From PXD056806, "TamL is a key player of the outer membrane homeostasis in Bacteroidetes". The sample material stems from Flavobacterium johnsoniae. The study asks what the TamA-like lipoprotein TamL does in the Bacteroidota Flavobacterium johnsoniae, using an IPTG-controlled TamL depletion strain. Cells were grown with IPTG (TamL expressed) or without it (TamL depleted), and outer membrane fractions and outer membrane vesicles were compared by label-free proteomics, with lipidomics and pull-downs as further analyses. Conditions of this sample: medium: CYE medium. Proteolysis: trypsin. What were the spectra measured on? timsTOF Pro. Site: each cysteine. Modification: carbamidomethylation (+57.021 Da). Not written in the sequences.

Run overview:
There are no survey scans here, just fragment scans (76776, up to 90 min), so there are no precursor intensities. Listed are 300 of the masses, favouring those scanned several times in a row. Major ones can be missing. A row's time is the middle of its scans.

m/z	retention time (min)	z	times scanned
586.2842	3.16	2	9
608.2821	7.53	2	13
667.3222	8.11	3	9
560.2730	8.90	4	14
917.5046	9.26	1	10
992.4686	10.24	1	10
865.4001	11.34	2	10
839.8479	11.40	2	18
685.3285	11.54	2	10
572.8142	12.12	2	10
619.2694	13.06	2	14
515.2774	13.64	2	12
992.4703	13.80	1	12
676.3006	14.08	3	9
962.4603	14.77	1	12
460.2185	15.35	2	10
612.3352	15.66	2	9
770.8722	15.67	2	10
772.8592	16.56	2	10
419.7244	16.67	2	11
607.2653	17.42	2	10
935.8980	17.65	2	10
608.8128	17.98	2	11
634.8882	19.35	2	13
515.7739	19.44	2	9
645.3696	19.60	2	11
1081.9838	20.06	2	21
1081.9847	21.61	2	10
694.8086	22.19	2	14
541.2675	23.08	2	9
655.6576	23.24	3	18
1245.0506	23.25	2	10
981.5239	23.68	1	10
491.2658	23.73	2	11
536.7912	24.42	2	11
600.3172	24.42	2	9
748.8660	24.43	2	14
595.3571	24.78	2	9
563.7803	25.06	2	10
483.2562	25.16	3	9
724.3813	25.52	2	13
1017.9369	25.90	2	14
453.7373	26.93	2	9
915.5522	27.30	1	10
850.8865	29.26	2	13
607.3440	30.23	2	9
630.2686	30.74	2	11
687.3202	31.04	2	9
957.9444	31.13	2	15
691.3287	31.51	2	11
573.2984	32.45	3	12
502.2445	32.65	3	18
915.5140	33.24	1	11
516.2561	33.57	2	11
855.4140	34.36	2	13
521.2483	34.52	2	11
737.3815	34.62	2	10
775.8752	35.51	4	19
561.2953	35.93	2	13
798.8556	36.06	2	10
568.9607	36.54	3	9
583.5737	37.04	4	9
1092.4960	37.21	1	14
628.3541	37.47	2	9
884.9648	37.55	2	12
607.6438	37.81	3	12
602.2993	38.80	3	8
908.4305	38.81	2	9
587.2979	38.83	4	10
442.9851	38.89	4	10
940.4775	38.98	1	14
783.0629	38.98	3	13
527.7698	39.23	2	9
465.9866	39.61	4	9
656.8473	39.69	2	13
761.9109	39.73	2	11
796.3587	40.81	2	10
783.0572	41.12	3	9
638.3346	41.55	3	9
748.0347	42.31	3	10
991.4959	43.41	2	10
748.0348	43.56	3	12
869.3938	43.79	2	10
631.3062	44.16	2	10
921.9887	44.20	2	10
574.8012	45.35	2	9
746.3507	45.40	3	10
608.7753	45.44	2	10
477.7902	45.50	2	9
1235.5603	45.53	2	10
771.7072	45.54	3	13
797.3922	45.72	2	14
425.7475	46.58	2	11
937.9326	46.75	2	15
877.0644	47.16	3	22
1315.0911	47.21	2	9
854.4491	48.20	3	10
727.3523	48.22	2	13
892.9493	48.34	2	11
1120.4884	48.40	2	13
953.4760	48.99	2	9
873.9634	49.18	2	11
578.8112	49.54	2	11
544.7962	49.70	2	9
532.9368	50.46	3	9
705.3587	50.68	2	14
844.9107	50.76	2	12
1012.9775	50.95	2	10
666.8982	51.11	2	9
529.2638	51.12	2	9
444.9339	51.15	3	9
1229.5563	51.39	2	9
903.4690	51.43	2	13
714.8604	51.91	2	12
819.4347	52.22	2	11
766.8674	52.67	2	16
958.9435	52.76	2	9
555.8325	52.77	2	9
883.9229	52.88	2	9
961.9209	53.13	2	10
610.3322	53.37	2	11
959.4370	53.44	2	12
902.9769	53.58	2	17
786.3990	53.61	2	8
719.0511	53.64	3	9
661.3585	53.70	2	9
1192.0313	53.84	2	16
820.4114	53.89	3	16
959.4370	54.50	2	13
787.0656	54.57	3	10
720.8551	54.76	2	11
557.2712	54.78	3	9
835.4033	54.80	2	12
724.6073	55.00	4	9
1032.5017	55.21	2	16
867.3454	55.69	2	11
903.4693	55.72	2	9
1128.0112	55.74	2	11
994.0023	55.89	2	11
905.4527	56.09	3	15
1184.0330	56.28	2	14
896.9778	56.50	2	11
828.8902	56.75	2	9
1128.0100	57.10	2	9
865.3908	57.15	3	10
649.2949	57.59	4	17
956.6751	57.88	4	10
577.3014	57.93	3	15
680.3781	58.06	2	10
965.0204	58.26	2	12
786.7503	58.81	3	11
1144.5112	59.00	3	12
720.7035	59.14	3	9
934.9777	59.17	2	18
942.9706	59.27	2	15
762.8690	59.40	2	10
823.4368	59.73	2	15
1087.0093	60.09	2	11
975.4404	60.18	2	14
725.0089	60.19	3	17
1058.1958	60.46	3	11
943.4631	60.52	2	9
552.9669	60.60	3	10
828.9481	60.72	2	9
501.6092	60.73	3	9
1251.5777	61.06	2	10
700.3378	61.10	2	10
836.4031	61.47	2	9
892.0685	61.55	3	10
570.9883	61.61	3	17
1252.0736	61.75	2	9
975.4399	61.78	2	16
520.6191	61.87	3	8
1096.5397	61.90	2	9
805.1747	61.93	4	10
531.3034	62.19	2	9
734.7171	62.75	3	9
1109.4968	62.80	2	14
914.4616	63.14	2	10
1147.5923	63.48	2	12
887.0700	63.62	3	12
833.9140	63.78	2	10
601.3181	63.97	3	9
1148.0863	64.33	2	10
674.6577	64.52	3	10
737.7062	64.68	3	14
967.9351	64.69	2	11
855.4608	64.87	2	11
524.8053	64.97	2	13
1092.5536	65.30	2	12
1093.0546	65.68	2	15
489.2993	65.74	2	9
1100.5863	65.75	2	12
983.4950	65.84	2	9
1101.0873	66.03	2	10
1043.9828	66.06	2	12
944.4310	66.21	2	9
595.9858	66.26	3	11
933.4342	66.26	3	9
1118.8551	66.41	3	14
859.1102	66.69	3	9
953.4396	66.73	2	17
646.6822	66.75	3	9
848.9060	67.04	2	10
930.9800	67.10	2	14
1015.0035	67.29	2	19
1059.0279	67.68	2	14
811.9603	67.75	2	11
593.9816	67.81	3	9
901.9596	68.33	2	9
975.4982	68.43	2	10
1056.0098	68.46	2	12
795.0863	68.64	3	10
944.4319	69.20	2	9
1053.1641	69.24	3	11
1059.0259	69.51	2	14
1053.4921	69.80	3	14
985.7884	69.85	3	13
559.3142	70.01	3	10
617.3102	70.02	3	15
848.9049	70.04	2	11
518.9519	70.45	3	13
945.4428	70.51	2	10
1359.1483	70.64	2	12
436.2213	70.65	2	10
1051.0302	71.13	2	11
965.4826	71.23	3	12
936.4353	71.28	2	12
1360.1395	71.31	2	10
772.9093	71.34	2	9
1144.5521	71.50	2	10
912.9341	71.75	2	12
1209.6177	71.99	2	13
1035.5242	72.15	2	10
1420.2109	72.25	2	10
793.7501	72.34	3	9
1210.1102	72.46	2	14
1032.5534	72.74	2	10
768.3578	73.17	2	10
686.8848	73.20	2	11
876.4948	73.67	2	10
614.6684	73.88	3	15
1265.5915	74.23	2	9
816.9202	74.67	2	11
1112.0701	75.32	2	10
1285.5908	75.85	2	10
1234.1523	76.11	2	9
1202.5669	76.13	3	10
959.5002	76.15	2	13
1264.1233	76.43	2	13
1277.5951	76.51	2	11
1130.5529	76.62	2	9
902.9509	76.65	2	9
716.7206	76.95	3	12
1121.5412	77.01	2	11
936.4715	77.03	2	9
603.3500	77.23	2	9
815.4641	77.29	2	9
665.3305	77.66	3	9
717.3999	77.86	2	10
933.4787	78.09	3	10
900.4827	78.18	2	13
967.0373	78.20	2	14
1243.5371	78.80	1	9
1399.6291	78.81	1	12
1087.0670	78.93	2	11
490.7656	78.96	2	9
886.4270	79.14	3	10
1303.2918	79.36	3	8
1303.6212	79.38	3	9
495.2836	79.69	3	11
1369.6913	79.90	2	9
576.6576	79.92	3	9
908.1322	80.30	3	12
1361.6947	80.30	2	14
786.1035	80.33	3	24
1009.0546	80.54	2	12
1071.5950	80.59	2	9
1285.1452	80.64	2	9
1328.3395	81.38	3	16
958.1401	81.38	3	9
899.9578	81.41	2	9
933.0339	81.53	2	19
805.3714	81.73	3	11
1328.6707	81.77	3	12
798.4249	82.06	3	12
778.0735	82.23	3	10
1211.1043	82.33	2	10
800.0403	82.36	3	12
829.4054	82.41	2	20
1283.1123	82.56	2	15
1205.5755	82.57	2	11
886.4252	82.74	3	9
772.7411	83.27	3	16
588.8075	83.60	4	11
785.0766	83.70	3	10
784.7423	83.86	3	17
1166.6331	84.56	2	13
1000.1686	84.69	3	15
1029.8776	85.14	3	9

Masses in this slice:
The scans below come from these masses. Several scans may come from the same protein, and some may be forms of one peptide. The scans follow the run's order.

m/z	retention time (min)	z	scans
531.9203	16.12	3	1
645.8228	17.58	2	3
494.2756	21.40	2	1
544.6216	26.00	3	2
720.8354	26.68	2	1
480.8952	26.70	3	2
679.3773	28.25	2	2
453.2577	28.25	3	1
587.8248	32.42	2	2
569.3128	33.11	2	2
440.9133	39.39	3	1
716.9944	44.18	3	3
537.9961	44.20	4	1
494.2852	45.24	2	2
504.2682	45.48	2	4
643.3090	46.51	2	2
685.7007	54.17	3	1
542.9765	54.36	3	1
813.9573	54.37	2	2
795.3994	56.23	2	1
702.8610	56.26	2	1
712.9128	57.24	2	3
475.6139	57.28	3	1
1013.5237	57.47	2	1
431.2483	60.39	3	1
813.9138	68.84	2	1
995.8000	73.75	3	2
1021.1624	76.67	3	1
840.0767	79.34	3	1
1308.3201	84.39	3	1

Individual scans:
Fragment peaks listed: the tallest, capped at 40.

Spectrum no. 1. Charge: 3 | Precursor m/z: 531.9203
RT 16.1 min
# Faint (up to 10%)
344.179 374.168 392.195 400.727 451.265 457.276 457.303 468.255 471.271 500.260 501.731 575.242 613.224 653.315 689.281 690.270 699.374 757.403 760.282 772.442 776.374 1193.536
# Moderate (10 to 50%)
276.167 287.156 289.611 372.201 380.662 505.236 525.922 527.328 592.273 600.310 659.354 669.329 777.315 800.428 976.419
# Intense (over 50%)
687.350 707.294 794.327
Suggested sequence: EVTDFDSFTEYLK, probability 60%
Source protein: DUF4270 family protein (BKM63_09415, A0A1J7C845), if the peptide is right
Marked peaks: [(392.20, "y6-NH3 2+"), (525.92, "parent-H2O 3+"), (592.27, "b5"), (689.28, "b6-H2O"), (707.29, "b6"), (794.33, "b7"), (800.43, "y6")]

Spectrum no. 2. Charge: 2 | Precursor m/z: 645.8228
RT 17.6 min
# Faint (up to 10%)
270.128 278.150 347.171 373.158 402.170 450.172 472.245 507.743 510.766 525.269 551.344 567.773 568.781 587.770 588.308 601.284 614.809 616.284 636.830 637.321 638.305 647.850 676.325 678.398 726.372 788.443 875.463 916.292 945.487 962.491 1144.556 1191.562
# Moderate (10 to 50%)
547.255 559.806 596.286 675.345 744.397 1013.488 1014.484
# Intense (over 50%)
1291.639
Suggested sequence: VGDGSSLKPGDMK, probability 99%
Source protein: TonB-linked outer membrane protein, SusC/RagA family (SAMN05444388_103166, A0A1M5KPX7)
Marked peaks: [(278.15, "y2"), (547.26, "y5"), (567.77, "y11 2+"), (587.77, "y12-NH3 2+"), (596.29, "y12 2+"), (616.28, "b7"), (675.35, "y6"), (726.37, "b8-H2O"), (744.40, "b8"), (788.44, "y7"), (875.46, "y8"), (962.49, "y9"), (1013.49, "b11"), (1191.56, "y12")]

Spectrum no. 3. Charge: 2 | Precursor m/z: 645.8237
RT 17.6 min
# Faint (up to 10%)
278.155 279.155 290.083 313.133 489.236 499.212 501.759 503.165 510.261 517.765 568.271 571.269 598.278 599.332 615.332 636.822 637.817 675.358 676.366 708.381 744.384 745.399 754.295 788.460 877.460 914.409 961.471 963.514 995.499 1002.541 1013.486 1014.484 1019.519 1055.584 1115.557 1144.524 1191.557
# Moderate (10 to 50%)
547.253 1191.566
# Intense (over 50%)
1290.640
The same precursor as scan 2 and at about the same time. Recurring here: that scan's b8, b11, y2, y5, y6 and y12.
Suggested sequence: VGDGSSLKPGDMK, probability 99%
Source protein: TonB-linked outer membrane protein, SusC/RagA family (SAMN05444388_103166, A0A1M5KPX7)
Marked peaks: [(278.16, "y2"), (510.26, "y10 2+"), (547.25, "y5"), (598.28, "b7-H2O"), (636.82, "parent-H2O 2+"), (675.36, "y6"), (744.38, "b8"), (1013.49, "b11"), (1019.52, "y10"), (1144.52, "b12"), (1191.57, "y12"), (1290.64, "parent")]

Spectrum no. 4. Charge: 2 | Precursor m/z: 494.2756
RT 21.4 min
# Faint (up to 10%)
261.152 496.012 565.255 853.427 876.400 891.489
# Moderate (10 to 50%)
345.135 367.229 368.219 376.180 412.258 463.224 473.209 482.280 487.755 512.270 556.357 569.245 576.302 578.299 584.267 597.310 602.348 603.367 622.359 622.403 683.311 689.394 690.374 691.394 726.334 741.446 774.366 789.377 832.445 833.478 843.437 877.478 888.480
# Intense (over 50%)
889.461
Suggested sequence: VAQLISDNK, probability 90%
Source protein: Alanine racemase (Fjoh_1318, A5FKC2)
Marked peaks: [(261.15, "y2"), (376.18, "y3"), (412.26, "b4"), (576.30, "y5"), (689.39, "y6"), (888.48, "y8")]

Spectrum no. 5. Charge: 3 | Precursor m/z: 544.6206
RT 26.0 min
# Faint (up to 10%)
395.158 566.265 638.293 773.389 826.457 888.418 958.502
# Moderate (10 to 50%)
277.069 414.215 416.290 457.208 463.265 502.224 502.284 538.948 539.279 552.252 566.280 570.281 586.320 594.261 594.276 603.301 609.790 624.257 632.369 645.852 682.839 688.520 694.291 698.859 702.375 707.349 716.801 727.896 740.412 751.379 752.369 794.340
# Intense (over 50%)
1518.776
Suggested sequence: LDNQVHVGHDTVIGK, probability 99%
Source protein: UDP-3-O-[3-hydroxymyristoyl] glucosamine N-acyltransferase (SAMN05444388_11084, A0A1M5SPS5)
Marked peaks: [(416.29, "y4"), (457.21, "internal DNQV"), (463.27, "y9 2+"), (538.95, "parent-NH3 3+"), (539.28, "parent-NH3 3+ isotope"), (570.28, "b5"), (632.37, "y6"), (702.38, "y13 2+"), (707.35, "b6"), (751.38, "y14-NH3 2+"), (826.46, "y8"), (1518.78, "y14")]

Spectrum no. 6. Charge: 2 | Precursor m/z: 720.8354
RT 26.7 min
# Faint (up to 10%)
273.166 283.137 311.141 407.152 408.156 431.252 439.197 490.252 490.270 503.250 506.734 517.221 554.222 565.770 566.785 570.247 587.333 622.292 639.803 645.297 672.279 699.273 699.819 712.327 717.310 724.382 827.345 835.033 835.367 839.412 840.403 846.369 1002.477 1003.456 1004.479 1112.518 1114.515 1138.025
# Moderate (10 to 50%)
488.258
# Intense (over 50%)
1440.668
Suggested sequence: YFQYDHVGQGAR, probability 99%
Source protein: Penicillin-binding protein 1A (mrcA, Q8KRN9)
Marked peaks: [(311.14, "b2"), (439.20, "b3"), (488.26, "y5"), (554.22, "internal FQYD"), (565.77, "y10 2+"), (587.33, "y6"), (699.27, "b5-H2O"), (712.33, "parent-NH3 2+"), (724.38, "y7"), (839.41, "y8"), (1002.48, "y9"), (1112.52, "y10-H2O"), (1440.67, "parent")]

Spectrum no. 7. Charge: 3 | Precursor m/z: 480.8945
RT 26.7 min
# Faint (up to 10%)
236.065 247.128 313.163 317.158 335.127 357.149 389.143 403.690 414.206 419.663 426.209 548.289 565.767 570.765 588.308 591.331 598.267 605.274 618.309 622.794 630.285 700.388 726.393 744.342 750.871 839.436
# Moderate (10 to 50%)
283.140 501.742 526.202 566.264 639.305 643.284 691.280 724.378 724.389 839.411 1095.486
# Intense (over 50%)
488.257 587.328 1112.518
The same neutral mass as scan 6, in a different charge state and at about the same time. Shared peaks include that scan's y5, y6, y7, y8 and y10 2+.
Suggested sequence: YFQYDHVGQGAR, probability 99%
Source protein: Penicillin-binding protein 1A (mrcA, Q8KRN9)
Marked peaks: [(283.14, "a2"), (414.21, "y4-NH3"), (488.26, "y5"), (501.74, "y9 2+"), (565.77, "y10 2+"), (587.33, "y6"), (598.27, "b10 2+"), (639.31, "y11 2+"), (724.39, "y7"), (839.41, "y8"), (1112.52, "y10-H2O")]

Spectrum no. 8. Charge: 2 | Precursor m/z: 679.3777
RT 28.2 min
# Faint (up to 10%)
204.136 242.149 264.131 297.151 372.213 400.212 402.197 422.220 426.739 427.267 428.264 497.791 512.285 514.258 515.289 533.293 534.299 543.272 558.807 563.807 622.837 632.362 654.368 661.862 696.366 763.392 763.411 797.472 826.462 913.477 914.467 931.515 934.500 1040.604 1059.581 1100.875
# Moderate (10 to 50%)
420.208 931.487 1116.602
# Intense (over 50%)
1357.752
Suggested sequence: LQGKPAMVITDGK, probability 99%
Source protein: TonB-linked outer membrane protein, SusC/RagA family (SAMN05444388_103166, A0A1M5KPX7)
Marked peaks: [(204.14, "y2"), (242.15, "b2"), (402.20, "y4-H2O"), (420.21, "y4"), (427.27, "b4"), (515.29, "y5-H2O"), (533.29, "y5"), (558.81, "y11 2+"), (622.84, "y12 2+"), (632.36, "y6"), (763.41, "y7"), (913.48, "y9-H2O"), (914.47, "y9-NH3"), (931.49, "y9"), (1059.58, "y10"), (1116.60, "y11"), (1357.75, "parent")]

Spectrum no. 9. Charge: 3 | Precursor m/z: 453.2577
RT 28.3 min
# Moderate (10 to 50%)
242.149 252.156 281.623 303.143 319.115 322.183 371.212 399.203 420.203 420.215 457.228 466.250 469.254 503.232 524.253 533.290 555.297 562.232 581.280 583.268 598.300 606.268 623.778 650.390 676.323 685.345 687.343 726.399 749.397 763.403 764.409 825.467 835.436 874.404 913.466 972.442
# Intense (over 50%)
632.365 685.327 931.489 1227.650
The same neutral mass as scan 8, in a different charge state and at about the same time. Recurring here: scan 8's b2, y4, y5, y6, y7 and y9.
Suggested sequence: LQGKPAMVITDGK, probability 99%
Source protein: TonB-linked outer membrane protein, SusC/RagA family (SAMN05444388_103166, A0A1M5KPX7)
Marked peaks: [(242.15, "b2"), (399.20, "internal PAMV"), (420.20, "y4"), (466.25, "y9 2+"), (533.29, "y5"), (632.37, "y6"), (726.40, "b7"), (763.40, "y7"), (825.47, "b8"), (913.47, "y9-H2O"), (931.49, "y9"), (1227.65, "y12-NH3")]

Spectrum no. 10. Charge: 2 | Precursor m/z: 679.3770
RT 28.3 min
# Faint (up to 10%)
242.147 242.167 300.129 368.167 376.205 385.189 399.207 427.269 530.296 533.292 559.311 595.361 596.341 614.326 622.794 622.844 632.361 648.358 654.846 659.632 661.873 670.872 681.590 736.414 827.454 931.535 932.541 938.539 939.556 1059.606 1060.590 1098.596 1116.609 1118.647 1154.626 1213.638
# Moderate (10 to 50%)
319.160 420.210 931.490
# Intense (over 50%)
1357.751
Same precursor as scan 8 and at about the same time. Recurring here: that scan's b2, b4, y4, y5, y6, y9, y11 and y12 2+.
Suggested sequence: LQGKPAMVITDGK, probability 99%
Source protein: TonB-linked outer membrane protein, SusC/RagA family (SAMN05444388_103166, A0A1M5KPX7)
Marked peaks: [(242.15, "b2"), (319.16, "y3"), (399.21, "internal PAMV"), (420.21, "y4"), (427.27, "b4"), (530.30, "y10 2+"), (533.29, "y5"), (595.36, "b6"), (614.33, "y12-NH3 2+"), (622.84, "y12 2+"), (632.36, "y6"), (670.87, "parent-NH3 2+"), (931.49, "y9"), (938.54, "b9"), (1059.61, "y10"), (1098.60, "y11-H2O"), (1116.61, "y11"), (1154.63, "b11"), (1357.75, "parent")]

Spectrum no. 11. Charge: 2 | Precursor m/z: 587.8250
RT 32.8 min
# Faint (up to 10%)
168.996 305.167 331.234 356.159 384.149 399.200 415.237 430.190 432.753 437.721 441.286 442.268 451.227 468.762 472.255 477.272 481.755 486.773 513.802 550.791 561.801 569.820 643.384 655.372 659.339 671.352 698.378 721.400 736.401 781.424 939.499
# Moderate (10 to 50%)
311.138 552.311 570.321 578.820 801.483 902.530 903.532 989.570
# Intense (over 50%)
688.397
Suggested sequence: GGASTLTQQLAK, probability 90%
Source protein: Penicillin-binding protein 1A (mrcA, Q8KRN9)
Marked peaks: [(331.23, "y3"), (356.16, "b5-H2O"), (442.27, "y4-NH3"), (486.77, "y9-NH3 2+"), (570.32, "y5-NH3"), (578.82, "parent-H2O 2+"), (688.40, "y6"), (801.48, "y7"), (902.53, "y8"), (939.50, "b10-H2O"), (989.57, "y9")]

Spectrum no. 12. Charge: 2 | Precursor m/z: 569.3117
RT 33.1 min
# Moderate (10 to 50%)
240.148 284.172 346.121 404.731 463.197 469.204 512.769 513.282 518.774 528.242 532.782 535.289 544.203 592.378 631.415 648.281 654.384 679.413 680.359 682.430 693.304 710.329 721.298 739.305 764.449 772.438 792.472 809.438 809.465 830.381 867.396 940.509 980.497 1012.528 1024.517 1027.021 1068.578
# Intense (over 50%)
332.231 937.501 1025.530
Suggested sequence: ISEESFLKGK, probability 99%
Source protein: TonB-linked outer membrane protein, SusC/RagA family (SAMN05444388_103166, A0A1M5KPX7)
Marked peaks: [(332.23, "y3"), (346.12, "internal SEE"), (404.73, "y7 2+"), (512.77, "y9 2+"), (592.38, "y5"), (679.41, "y6"), (693.30, "b6"), (937.50, "y8"), (1024.52, "y9")]

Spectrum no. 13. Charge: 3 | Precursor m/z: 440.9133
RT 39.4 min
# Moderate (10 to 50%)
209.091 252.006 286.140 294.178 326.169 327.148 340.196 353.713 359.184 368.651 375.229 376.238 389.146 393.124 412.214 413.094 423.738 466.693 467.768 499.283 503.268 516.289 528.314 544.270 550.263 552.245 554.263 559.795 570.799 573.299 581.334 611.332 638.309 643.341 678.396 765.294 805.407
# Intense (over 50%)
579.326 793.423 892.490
Suggested sequence: VSNKVDVGFTVR, probability 99%
Source protein: TonB-linked outer membrane protein, SusC/RagA family (SAMN05444388_103166, A0A1M5KPX7)
Marked peaks: [(412.21, "b4-NH3"), (528.31, "b5"), (579.33, "y5"), (611.33, "y11 2+"), (643.34, "b6"), (678.40, "y6"), (793.42, "y7"), (892.49, "y8")]

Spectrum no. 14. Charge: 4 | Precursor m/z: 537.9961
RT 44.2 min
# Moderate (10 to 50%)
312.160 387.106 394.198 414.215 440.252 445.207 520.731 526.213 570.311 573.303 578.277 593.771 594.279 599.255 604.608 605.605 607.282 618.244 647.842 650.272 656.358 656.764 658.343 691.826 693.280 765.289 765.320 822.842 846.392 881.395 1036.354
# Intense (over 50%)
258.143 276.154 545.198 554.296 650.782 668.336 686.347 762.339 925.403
Suggested sequence: GGTDKLNYNFNYAHYDEK, probability 90%
Source protein: TonB-linked outer membrane protein, SusC/RagA family (SAMN05444388_103166, A0A1M5KPX7)
Marked peaks: [(258.14, "y2-H2O"), (276.15, "y2"), (545.20, "internal HYDE"), (554.30, "b6-H2O"), (650.78, "y10 2+"), (668.34, "b7-H2O"), (686.35, "b7"), (762.34, "y6"), (925.40, "y7")]

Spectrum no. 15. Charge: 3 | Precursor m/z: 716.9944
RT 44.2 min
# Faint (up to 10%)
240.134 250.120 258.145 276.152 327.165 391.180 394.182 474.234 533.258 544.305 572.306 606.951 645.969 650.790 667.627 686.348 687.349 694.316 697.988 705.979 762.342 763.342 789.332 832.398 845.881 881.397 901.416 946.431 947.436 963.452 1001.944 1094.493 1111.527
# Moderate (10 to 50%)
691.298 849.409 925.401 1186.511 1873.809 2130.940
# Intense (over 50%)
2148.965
The same neutral mass as scan 14, in a different charge state and at about the same time. Shared peaks include that scan's b7, y2, y6, y7 and y10 2+.
Suggested sequence: GGTDKLNYNFNYAHYDEK, probability 99%
Source protein: TonB-linked outer membrane protein, SusC/RagA family (SAMN05444388_103166, A0A1M5KPX7)
Marked peaks: [(258.15, "y2-H2O"), (276.15, "y2"), (391.18, "y3"), (544.31, "a6"), (572.31, "b6"), (650.79, "y10 2+"), (686.35, "b7"), (691.30, "y5"), (694.32, "b12 2+"), (697.99, "y17 3+"), (762.34, "y6"), (789.33, "y12 2+"), (832.40, "b8-NH3"), (845.88, "y13 2+"), (849.41, "b8"), (901.42, "y14-NH3 2+"), (925.40, "y7"), (946.43, "b9-NH3"), (963.45, "b9"), (1001.94, "b17 2+"), (1186.51, "y9"), (1873.81, "b16"), (2148.97, "parent")]

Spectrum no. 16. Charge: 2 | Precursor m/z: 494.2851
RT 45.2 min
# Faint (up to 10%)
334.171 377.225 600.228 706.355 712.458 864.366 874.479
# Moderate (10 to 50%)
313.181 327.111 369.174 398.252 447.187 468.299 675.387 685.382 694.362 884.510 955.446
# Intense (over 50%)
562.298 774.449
Suggested sequence: NVVLGQMVK, probability 99%
Source protein: Penicillin-binding protein 1A (mrcA, Q8KRN9)
Marked peaks: [(313.18, "b3"), (377.23, "y3"), (562.30, "y5"), (675.39, "y6"), (774.45, "y7")]

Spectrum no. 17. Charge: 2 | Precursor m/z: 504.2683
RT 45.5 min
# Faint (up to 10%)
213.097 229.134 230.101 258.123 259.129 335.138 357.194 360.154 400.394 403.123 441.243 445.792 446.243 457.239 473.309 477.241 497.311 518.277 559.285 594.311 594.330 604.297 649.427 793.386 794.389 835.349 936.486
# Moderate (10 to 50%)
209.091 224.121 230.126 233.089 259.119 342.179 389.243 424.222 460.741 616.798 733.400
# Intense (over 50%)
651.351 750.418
Suggested sequence: AWVGGINYK, probability 99%
Source protein: Penicillin-binding protein 1A (mrcA, Q8KRN9)
Marked peaks: [(230.13, "a2"), (258.12, "b2"), (342.18, "internal GGIN"), (357.19, "b3"), (424.22, "y3"), (594.33, "y5"), (651.35, "y6"), (733.40, "y7-NH3"), (750.42, "y7"), (936.49, "y8")]

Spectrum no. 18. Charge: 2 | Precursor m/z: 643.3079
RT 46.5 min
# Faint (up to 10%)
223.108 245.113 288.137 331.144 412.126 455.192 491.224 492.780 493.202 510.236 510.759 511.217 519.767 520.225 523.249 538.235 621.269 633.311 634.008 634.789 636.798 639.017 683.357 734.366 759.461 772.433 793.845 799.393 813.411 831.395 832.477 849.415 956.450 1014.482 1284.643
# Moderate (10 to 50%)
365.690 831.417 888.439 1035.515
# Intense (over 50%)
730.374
Suggested sequence: SYFGTPIEESR, probability 99%
Source protein: UDP-3-O-[3-hydroxymyristoyl] glucosamine N-acyltransferase (SAMN05444388_11084, A0A1M5SPS5)
Marked peaks: [(223.11, "a2"), (365.69, "y6 2+"), (455.19, "b4"), (538.24, "b5-H2O"), (633.31, "y5"), (634.79, "parent-NH3 2+"), (730.37, "y6"), (813.41, "y7-H2O"), (831.42, "y7"), (888.44, "y8"), (1035.52, "y9")]

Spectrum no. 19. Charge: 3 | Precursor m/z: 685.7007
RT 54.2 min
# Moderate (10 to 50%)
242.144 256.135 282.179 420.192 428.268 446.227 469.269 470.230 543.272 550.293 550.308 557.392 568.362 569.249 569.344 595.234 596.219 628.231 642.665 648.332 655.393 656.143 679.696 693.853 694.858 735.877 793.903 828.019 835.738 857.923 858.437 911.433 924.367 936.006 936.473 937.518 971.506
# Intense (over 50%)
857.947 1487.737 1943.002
Suggested sequence: IAGVQVTSAEGSPDADIRIR, probability 90%
Source protein: TonB-linked outer membrane protein, SusC/RagA family (SAMN05444388_103166, A0A1M5KPX7)
Marked peaks: [(469.27, "b5"), (550.29, "y10 2+"), (557.39, "y4"), (655.39, "y5-NH3"), (679.70, "parent-H2O 3+"), (693.85, "y13 2+"), (735.88, "y14-NH3 2+"), (793.90, "y15 2+"), (857.95, "y16 2+"), (937.52, "y8-H2O"), (971.51, "y19 2+"), (1487.74, "y14")]

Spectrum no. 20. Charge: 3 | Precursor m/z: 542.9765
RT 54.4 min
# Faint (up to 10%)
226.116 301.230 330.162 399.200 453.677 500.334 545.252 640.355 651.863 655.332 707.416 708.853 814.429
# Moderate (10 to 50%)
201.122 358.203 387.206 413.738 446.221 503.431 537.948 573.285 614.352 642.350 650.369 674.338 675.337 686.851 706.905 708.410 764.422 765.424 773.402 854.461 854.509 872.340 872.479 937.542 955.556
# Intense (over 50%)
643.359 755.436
Suggested sequence: VDLTDKTVIGNINPK, probability 99%
Source protein: TonB-linked outer membrane protein, SusC/RagA family (SAMN05444388_103166, A0A1M5KPX7)
Marked peaks: [(201.12, "internal TV"), (358.20, "y3"), (387.21, "b7 2+"), (399.20, "internal GNIN"), (446.22, "internal TDKT"), (642.35, "y6"), (650.37, "y12 2+"), (655.33, "b6-NH3"), (706.91, "y13 2+"), (755.44, "y7"), (764.42, "y14 2+"), (773.40, "b7"), (854.46, "b8-H2O"), (854.51, "y8"), (872.48, "b8"), (937.54, "y9-H2O"), (955.56, "y9")]

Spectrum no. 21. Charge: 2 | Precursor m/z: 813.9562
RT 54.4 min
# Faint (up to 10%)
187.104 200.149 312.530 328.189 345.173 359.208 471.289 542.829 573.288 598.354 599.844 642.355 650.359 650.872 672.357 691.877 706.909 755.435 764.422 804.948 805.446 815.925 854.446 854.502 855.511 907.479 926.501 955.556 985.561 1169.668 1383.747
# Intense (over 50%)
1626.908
The same neutral mass as scan 20, at another charge and at about the same time. Recurring here: that scan's y6, y7, y8, y9, y12 2+, y13 2+ and y14 2+.
Suggested sequence: VDLTDKTVIGNINPK, probability 99%
Source protein: TonB-linked outer membrane protein, SusC/RagA family (SAMN05444388_103166, A0A1M5KPX7)
Marked peaks: [(187.10, "a2"), (328.19, "b3"), (471.29, "y4"), (599.84, "y11 2+"), (642.36, "y6"), (650.36, "y12 2+"), (672.36, "b6"), (706.91, "y13 2+"), (755.44, "y7"), (764.42, "y14 2+"), (804.95, "parent-H2O 2+"), (805.45, "parent-NH3 2+"), (854.50, "y8"), (955.56, "y9"), (985.56, "b9"), (1383.75, "b13"), (1626.91, "parent")]

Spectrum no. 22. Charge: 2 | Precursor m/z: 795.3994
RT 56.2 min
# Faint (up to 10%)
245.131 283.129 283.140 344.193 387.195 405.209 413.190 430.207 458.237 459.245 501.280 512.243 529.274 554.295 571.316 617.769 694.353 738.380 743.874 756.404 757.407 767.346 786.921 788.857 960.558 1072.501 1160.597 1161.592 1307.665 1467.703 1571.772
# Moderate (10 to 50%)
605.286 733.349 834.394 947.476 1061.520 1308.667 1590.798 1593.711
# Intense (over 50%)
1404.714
Suggested sequence: NAPFVNITQAETER, probability 99%
Source protein: Penicillin-binding protein 1A (mrcA, Q8KRN9)
Marked peaks: [(283.14, "b3"), (387.20, "y3-H2O"), (405.21, "y3"), (430.21, "b4"), (458.24, "internal PFVN"), (501.28, "a5"), (512.24, "b5-NH3"), (529.27, "b5"), (605.29, "y5"), (694.35, "y12-NH3 2+"), (733.35, "y6"), (738.38, "y13 2+"), (756.40, "b7"), (834.39, "y7"), (947.48, "y8"), (1061.52, "y9"), (1160.60, "y10"), (1161.59, "y10 isotope"), (1307.67, "y11"), (1404.71, "y12")]

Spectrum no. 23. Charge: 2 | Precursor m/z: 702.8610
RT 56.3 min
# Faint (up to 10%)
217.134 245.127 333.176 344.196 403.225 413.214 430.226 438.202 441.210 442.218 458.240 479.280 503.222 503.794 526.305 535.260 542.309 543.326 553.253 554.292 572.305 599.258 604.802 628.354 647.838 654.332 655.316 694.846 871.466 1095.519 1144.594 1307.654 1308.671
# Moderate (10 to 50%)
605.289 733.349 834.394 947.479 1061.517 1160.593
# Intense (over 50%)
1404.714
Relative to scan 22, this peptide measures about 185.08 Da lighter. Recurring here: that scan's y5, y6, y7, y8, y9, y10 and y11. Shifted by that mass: that scan's b4 to 245.13 (b2 here), b5 to 344.20 (b3 here).
Suggested sequence: PFVNITQAETER, probability 99%
Source protein: Penicillin-binding protein 1A (mrcA, Q8KRN9)
Marked peaks: [(217.13, "a2"), (245.13, "b2"), (344.20, "b3"), (441.21, "b4-NH3"), (458.24, "b4"), (554.29, "b5-NH3"), (605.29, "y5"), (654.33, "y11 2+"), (733.35, "y6"), (834.39, "y7"), (871.47, "b8"), (947.48, "y8"), (1061.52, "y9"), (1160.59, "y10"), (1307.65, "y11"), (1404.71, "parent")]

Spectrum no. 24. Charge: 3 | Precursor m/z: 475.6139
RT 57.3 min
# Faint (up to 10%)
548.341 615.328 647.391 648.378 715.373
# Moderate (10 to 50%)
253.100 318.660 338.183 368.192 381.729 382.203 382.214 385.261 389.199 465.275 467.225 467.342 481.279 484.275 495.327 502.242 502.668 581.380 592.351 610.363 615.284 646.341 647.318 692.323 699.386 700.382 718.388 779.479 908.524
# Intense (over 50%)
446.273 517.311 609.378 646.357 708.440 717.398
Suggested sequence: KVPVANVAEALTGR, probability 90%
Source protein: TonB-linked outer membrane protein, SusC/RagA family (SAMN05444388_103166, A0A1M5KPX7)
Marked peaks: [(381.73, "b8-NH3 2+"), (446.27, "y4"), (481.28, "b10-H2O 2+"), (495.33, "b5"), (517.31, "y5"), (581.38, "a6"), (592.35, "b6-NH3"), (609.38, "b6"), (646.36, "y6"), (699.39, "y7-H2O"), (708.44, "b7"), (717.40, "y7"), (779.48, "b8"), (908.52, "b9")]

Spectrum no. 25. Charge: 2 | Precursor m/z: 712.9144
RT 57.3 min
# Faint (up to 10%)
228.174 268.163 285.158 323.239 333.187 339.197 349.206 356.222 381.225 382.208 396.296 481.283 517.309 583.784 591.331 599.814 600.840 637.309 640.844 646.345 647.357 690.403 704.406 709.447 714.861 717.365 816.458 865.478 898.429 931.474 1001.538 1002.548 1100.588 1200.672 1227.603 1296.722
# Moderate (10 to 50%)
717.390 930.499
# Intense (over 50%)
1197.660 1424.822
Same neutral mass as scan 24, in a different charge state and at about the same time. Recurring here: scan 24's y5, y6 and y7.
Suggested sequence: KVPVANVAEALTGR, probability 99%
Source protein: TonB-linked outer membrane protein, SusC/RagA family (SAMN05444388_103166, A0A1M5KPX7)
Marked peaks: [(228.17, "b2"), (268.16, "internal PVA"), (285.16, "internal VAN"), (333.19, "y3"), (382.21, "internal PVAN"), (481.28, "b10-H2O 2+"), (517.31, "y5"), (646.35, "y6"), (704.41, "parent-NH3 2+"), (717.39, "y7"), (816.46, "y8"), (930.50, "y9"), (1001.54, "y10"), (1197.66, "y12"), (1296.72, "y13"), (1424.82, "parent")]

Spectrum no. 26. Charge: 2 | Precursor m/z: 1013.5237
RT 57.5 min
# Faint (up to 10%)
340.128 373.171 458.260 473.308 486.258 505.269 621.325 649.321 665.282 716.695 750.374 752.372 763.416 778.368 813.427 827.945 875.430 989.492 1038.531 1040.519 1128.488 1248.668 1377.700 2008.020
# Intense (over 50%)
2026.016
Suggested sequence: SGEVIYEPIPESHDVLNK, probability 90%
Source protein: Penicillin-binding protein 1A (mrcA, Q8KRN9)
Marked peaks: [(340.13, "internal SHD"), (373.17, "b4"), (458.26, "a5"), (473.31, "y4"), (486.26, "b5"), (505.27, "internal EVIY"), (621.33, "a6"), (649.32, "b6"), (750.37, "a7"), (778.37, "b7"), (875.43, "b8"), (1038.53, "y9"), (1248.67, "y11"), (1377.70, "y12"), (2026.02, "parent")]

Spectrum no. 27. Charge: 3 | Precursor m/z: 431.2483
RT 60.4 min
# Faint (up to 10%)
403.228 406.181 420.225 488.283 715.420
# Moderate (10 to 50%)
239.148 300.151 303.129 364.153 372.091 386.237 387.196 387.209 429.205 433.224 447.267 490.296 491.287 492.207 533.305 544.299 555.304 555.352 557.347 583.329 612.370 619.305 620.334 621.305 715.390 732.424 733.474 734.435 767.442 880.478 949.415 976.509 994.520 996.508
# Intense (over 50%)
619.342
Suggested sequence: IALDFLESQKK, probability 90%
Source protein: Alanine racemase (Fjoh_1318, A5FKC2)
Marked peaks: [(386.24, "y3-NH3"), (490.30, "y4"), (619.34, "y5"), (715.39, "y6-NH3"), (732.42, "y6"), (976.51, "y8-H2O"), (994.52, "y8")]

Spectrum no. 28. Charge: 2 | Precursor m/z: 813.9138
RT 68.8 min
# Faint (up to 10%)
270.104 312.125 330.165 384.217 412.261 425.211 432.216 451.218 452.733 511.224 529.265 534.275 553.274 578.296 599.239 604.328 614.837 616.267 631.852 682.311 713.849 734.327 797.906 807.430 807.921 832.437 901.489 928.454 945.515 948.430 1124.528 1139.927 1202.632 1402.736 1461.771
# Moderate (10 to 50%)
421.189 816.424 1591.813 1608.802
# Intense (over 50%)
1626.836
Suggested sequence: SHSLQEIANLLNCK, probability 99%
Source protein: UDP-3-O-[3-hydroxymyristoyl] glucosamine N-acyltransferase (SAMN05444388_11084, A0A1M5SPS5)
Marked peaks: [(312.13, "b3"), (421.19, "y3"), (425.21, "b4"), (529.27, "y9-NH3 2+"), (534.28, "y4"), (553.27, "b5"), (682.31, "b6"), (832.44, "y7"), (945.52, "y8"), (1202.63, "y10"), (1402.74, "y12"), (1626.84, "parent")]

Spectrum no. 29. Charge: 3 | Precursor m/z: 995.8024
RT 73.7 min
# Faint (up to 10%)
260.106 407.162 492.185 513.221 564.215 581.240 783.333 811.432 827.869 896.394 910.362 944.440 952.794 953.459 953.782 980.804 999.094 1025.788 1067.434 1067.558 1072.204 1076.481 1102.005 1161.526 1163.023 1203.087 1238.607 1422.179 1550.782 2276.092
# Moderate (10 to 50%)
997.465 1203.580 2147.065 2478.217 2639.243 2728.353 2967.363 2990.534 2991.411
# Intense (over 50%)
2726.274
Suggested sequence: MQSYAEEAVSAHMQNLQQQFFIEQK, probability 90%
Source protein: Penicillin-binding protein 1A (mrcA, Q8KRN9)
Marked peaks: [(260.11, "b2"), (492.19, "b4-H2O"), (564.22, "b5-NH3"), (581.24, "b5"), (811.43, "y6"), (910.36, "b8"), (1067.56, "y8"), (1161.53, "b20 2+"), (1203.09, "y20 2+"), (1203.58, "y20 2+ isotope"), (1238.61, "y21 2+"), (1550.78, "y12"), (2147.07, "y18"), (2276.09, "y19"), (2639.24, "y22"), (2726.27, "y23")]

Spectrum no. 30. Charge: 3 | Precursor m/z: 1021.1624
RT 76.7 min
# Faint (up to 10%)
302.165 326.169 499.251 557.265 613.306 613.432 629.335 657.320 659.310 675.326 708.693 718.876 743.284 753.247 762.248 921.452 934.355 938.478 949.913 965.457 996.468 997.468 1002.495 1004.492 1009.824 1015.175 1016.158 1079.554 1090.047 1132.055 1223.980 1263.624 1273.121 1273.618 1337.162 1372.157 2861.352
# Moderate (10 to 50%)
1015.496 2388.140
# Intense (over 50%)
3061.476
Suggested sequence: SLTSQGTPQAVDNYYNPDDRLLSFFGR, probability 90%
Source protein: TonB-linked outer membrane protein, SusC/RagA family (SAMN05444388_103166, A0A1M5KPX7)
Marked peaks: [(499.25, "b5-H2O"), (557.27, "b6-NH3"), (613.31, "y5"), (657.32, "b7-H2O"), (675.33, "b7"), (718.88, "y12 2+"), (996.47, "y16 2+"), (1015.18, "parent-H2O 3+"), (1015.50, "parent-NH3 3+"), (1273.12, "y22 2+"), (1273.62, "y22 2+ isotope"), (1337.16, "y23 2+"), (1372.16, "y24-NH3 2+"), (2861.35, "y25"), (3061.48, "parent")]

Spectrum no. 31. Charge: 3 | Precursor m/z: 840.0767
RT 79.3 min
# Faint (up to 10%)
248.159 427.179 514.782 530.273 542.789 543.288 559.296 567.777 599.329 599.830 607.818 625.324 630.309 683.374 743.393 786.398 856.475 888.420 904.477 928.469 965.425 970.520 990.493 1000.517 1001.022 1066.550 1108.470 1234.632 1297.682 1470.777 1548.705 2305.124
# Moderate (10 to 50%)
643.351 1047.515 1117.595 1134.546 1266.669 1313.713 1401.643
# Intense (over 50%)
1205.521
Suggested sequence: NVTSDLLINFPVPGSGYDYQYR, probability 90%
Source protein: TonB-linked outer membrane protein, SusC/RagA family (SAMN05444388_103166, A0A1M5KPX7)
Marked peaks: [(630.31, "b6"), (743.39, "b7"), (856.48, "b8"), (888.42, "y15 2+"), (970.52, "b9"), (1108.47, "y9"), (1117.60, "b10"), (1205.52, "y10"), (1313.71, "b12"), (1401.64, "y12"), (1548.71, "y13"), (2305.12, "y20")]
Probable co-eluting peptide: ESELKVNQVGLSVSGGFDYFITK, charge 3, m/z 839.77; its peaks: y2 248.16, y6 786.40, b8 928.47, y8 990.49, y9 1047.52, y10 1134.55, b14 1470.78

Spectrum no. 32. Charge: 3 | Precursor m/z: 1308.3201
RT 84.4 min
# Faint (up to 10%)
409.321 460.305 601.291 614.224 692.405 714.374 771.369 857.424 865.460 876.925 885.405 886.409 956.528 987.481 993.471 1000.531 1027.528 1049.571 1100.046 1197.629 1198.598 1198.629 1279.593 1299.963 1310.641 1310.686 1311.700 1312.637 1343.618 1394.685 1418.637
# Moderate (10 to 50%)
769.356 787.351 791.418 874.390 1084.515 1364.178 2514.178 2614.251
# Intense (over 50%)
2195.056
Suggested sequence: GGGSLTQDASPLIIVDGFPINSMNDISSSDIETMTVLK, probability 90%
Source protein: TonB-linked outer membrane protein, SusC/RagA family (SAMN05444388_103166, A0A1M5KPX7)
Marked peaks: [(460.31, "y4"), (601.29, "b7"), (692.41, "y6"), (769.36, "b9-H2O"), (787.35, "b9"), (874.39, "b10"), (1049.57, "y9"), (1084.52, "b12"), (1197.63, "b13"), (1198.63, "b13 isotope"), (1310.64, "y12"), (1310.69, "b14"), (1311.70, "b14 isotope"), (2195.06, "y20"), (2514.18, "y23")]

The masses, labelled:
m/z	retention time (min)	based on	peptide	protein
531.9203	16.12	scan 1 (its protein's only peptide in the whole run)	EVTDFDSFTEYLK (uncertain)	DUF4270 family protein (A0A1J7C845), if the peptide is right (rests on one peptide)
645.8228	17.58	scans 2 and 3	VGDGSSLKPGDMK	TonB-linked outer membrane protein, SusC/RagA family (A0A1M5KPX7)
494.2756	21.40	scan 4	VAQLISDNK	Alanine racemase (A5FKC2)
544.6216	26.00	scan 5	LDNQVHVGHDTVIGK	UDP-3-O-[3-hydroxymyristoyl] glucosamine N-acyltransferase (A0A1M5SPS5)
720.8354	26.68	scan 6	YFQYDHVGQGAR	mrcA
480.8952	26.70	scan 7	YFQYDHVGQGAR	mrcA
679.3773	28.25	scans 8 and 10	LQGKPAMVITDGK	TonB-linked outer membrane protein, SusC/RagA family (A0A1M5KPX7)
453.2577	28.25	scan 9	LQGKPAMVITDGK	TonB-linked outer membrane protein, SusC/RagA family (A0A1M5KPX7)
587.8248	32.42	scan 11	GGASTLTQQLAK	mrcA
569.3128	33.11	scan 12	ISEESFLKGK	TonB-linked outer membrane protein, SusC/RagA family (A0A1M5KPX7)
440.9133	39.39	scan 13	VSNKVDVGFTVR	TonB-linked outer membrane protein, SusC/RagA family (A0A1M5KPX7)
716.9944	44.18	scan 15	GGTDKLNYNFNYAHYDEK	TonB-linked outer membrane protein, SusC/RagA family (A0A1M5KPX7)
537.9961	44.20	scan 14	GGTDKLNYNFNYAHYDEK	TonB-linked outer membrane protein, SusC/RagA family (A0A1M5KPX7)
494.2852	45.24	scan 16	NVVLGQMVK	mrcA
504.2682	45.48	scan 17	AWVGGINYK	mrcA
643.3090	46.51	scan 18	SYFGTPIEESR	UDP-3-O-[3-hydroxymyristoyl] glucosamine N-acyltransferase (A0A1M5SPS5)
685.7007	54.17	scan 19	IAGVQVTSAEGSPDADIRIR	TonB-linked outer membrane protein, SusC/RagA family (A0A1M5KPX7)
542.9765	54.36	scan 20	VDLTDKTVIGNINPK	TonB-linked outer membrane protein, SusC/RagA family (A0A1M5KPX7)
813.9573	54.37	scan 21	VDLTDKTVIGNINPK	TonB-linked outer membrane protein, SusC/RagA family (A0A1M5KPX7)
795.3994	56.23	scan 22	NAPFVNITQAETER	mrcA
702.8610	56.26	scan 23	PFVNITQAETER	mrcA
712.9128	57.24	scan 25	KVPVANVAEALTGR	TonB-linked outer membrane protein, SusC/RagA family (A0A1M5KPX7)
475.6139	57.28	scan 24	KVPVANVAEALTGR	TonB-linked outer membrane protein, SusC/RagA family (A0A1M5KPX7)
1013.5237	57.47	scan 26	SGEVIYEPIPESHDVLNK	mrcA
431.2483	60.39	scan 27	IALDFLESQKK	Alanine racemase (A5FKC2)
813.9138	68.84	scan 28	SHSLQEIANLLNCK	UDP-3-O-[3-hydroxymyristoyl] glucosamine N-acyltransferase (A0A1M5SPS5)
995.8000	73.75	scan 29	MQSYAEEAVSAHMQNLQQQFFIEQK	mrcA
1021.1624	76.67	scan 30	SLTSQGTPQAVDNYYNPDDRLLSFFGR	TonB-linked outer membrane protein, SusC/RagA family (A0A1M5KPX7)
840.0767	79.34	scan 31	NVTSDLLINFPVPGSGYDYQYR	TonB-linked outer membrane protein, SusC/RagA family (A0A1M5KPX7)
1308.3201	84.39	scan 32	GGGSLTQDASPLIIVDGFPINSMNDISSSDIETMTVLK	TonB-linked outer membrane protein, SusC/RagA family (A0A1M5KPX7)

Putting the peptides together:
- Scans 2, 3, 8, 9, 10, 12, 13, 14, 15, 19, 20, 21, 24, 25, 30, 31 and 32: 11 peptides of TonB-linked outer membrane protein, SusC/RagA family (SAMN05444388_103166, A0A1M5KPX7). These scans cover residues 142-175, 178-215, 334-351, 372-383, 501-513, 571-597, 638-647, 732-753, 862-874 and 884-898 of its 1080 residues.
- Scans 4 and 27: 2 peptides of Alanine racemase (Fjoh_1318, A5FKC2). These scans cover residues 350-360 and 385-393 of its 822 residues.
- Scans 5, 18 and 28: 3 peptides of UDP-3-O-[3-hydroxymyristoyl] glucosamine N-acyltransferase (SAMN05444388_11084, A0A1M5SPS5). These scans cover residues 6-19, 210-224 and 279-289 of its 309 residues.
- Scans 6, 7, 11, 16, 17, 22, 23, 26 and 29: 8 peptides of Penicillin-binding protein 1A (mrcA, Q8KRN9). These scans cover residues 127-138, 239-247, 321-345, 349-362, 439-459 and 599-616 of its 768 residues.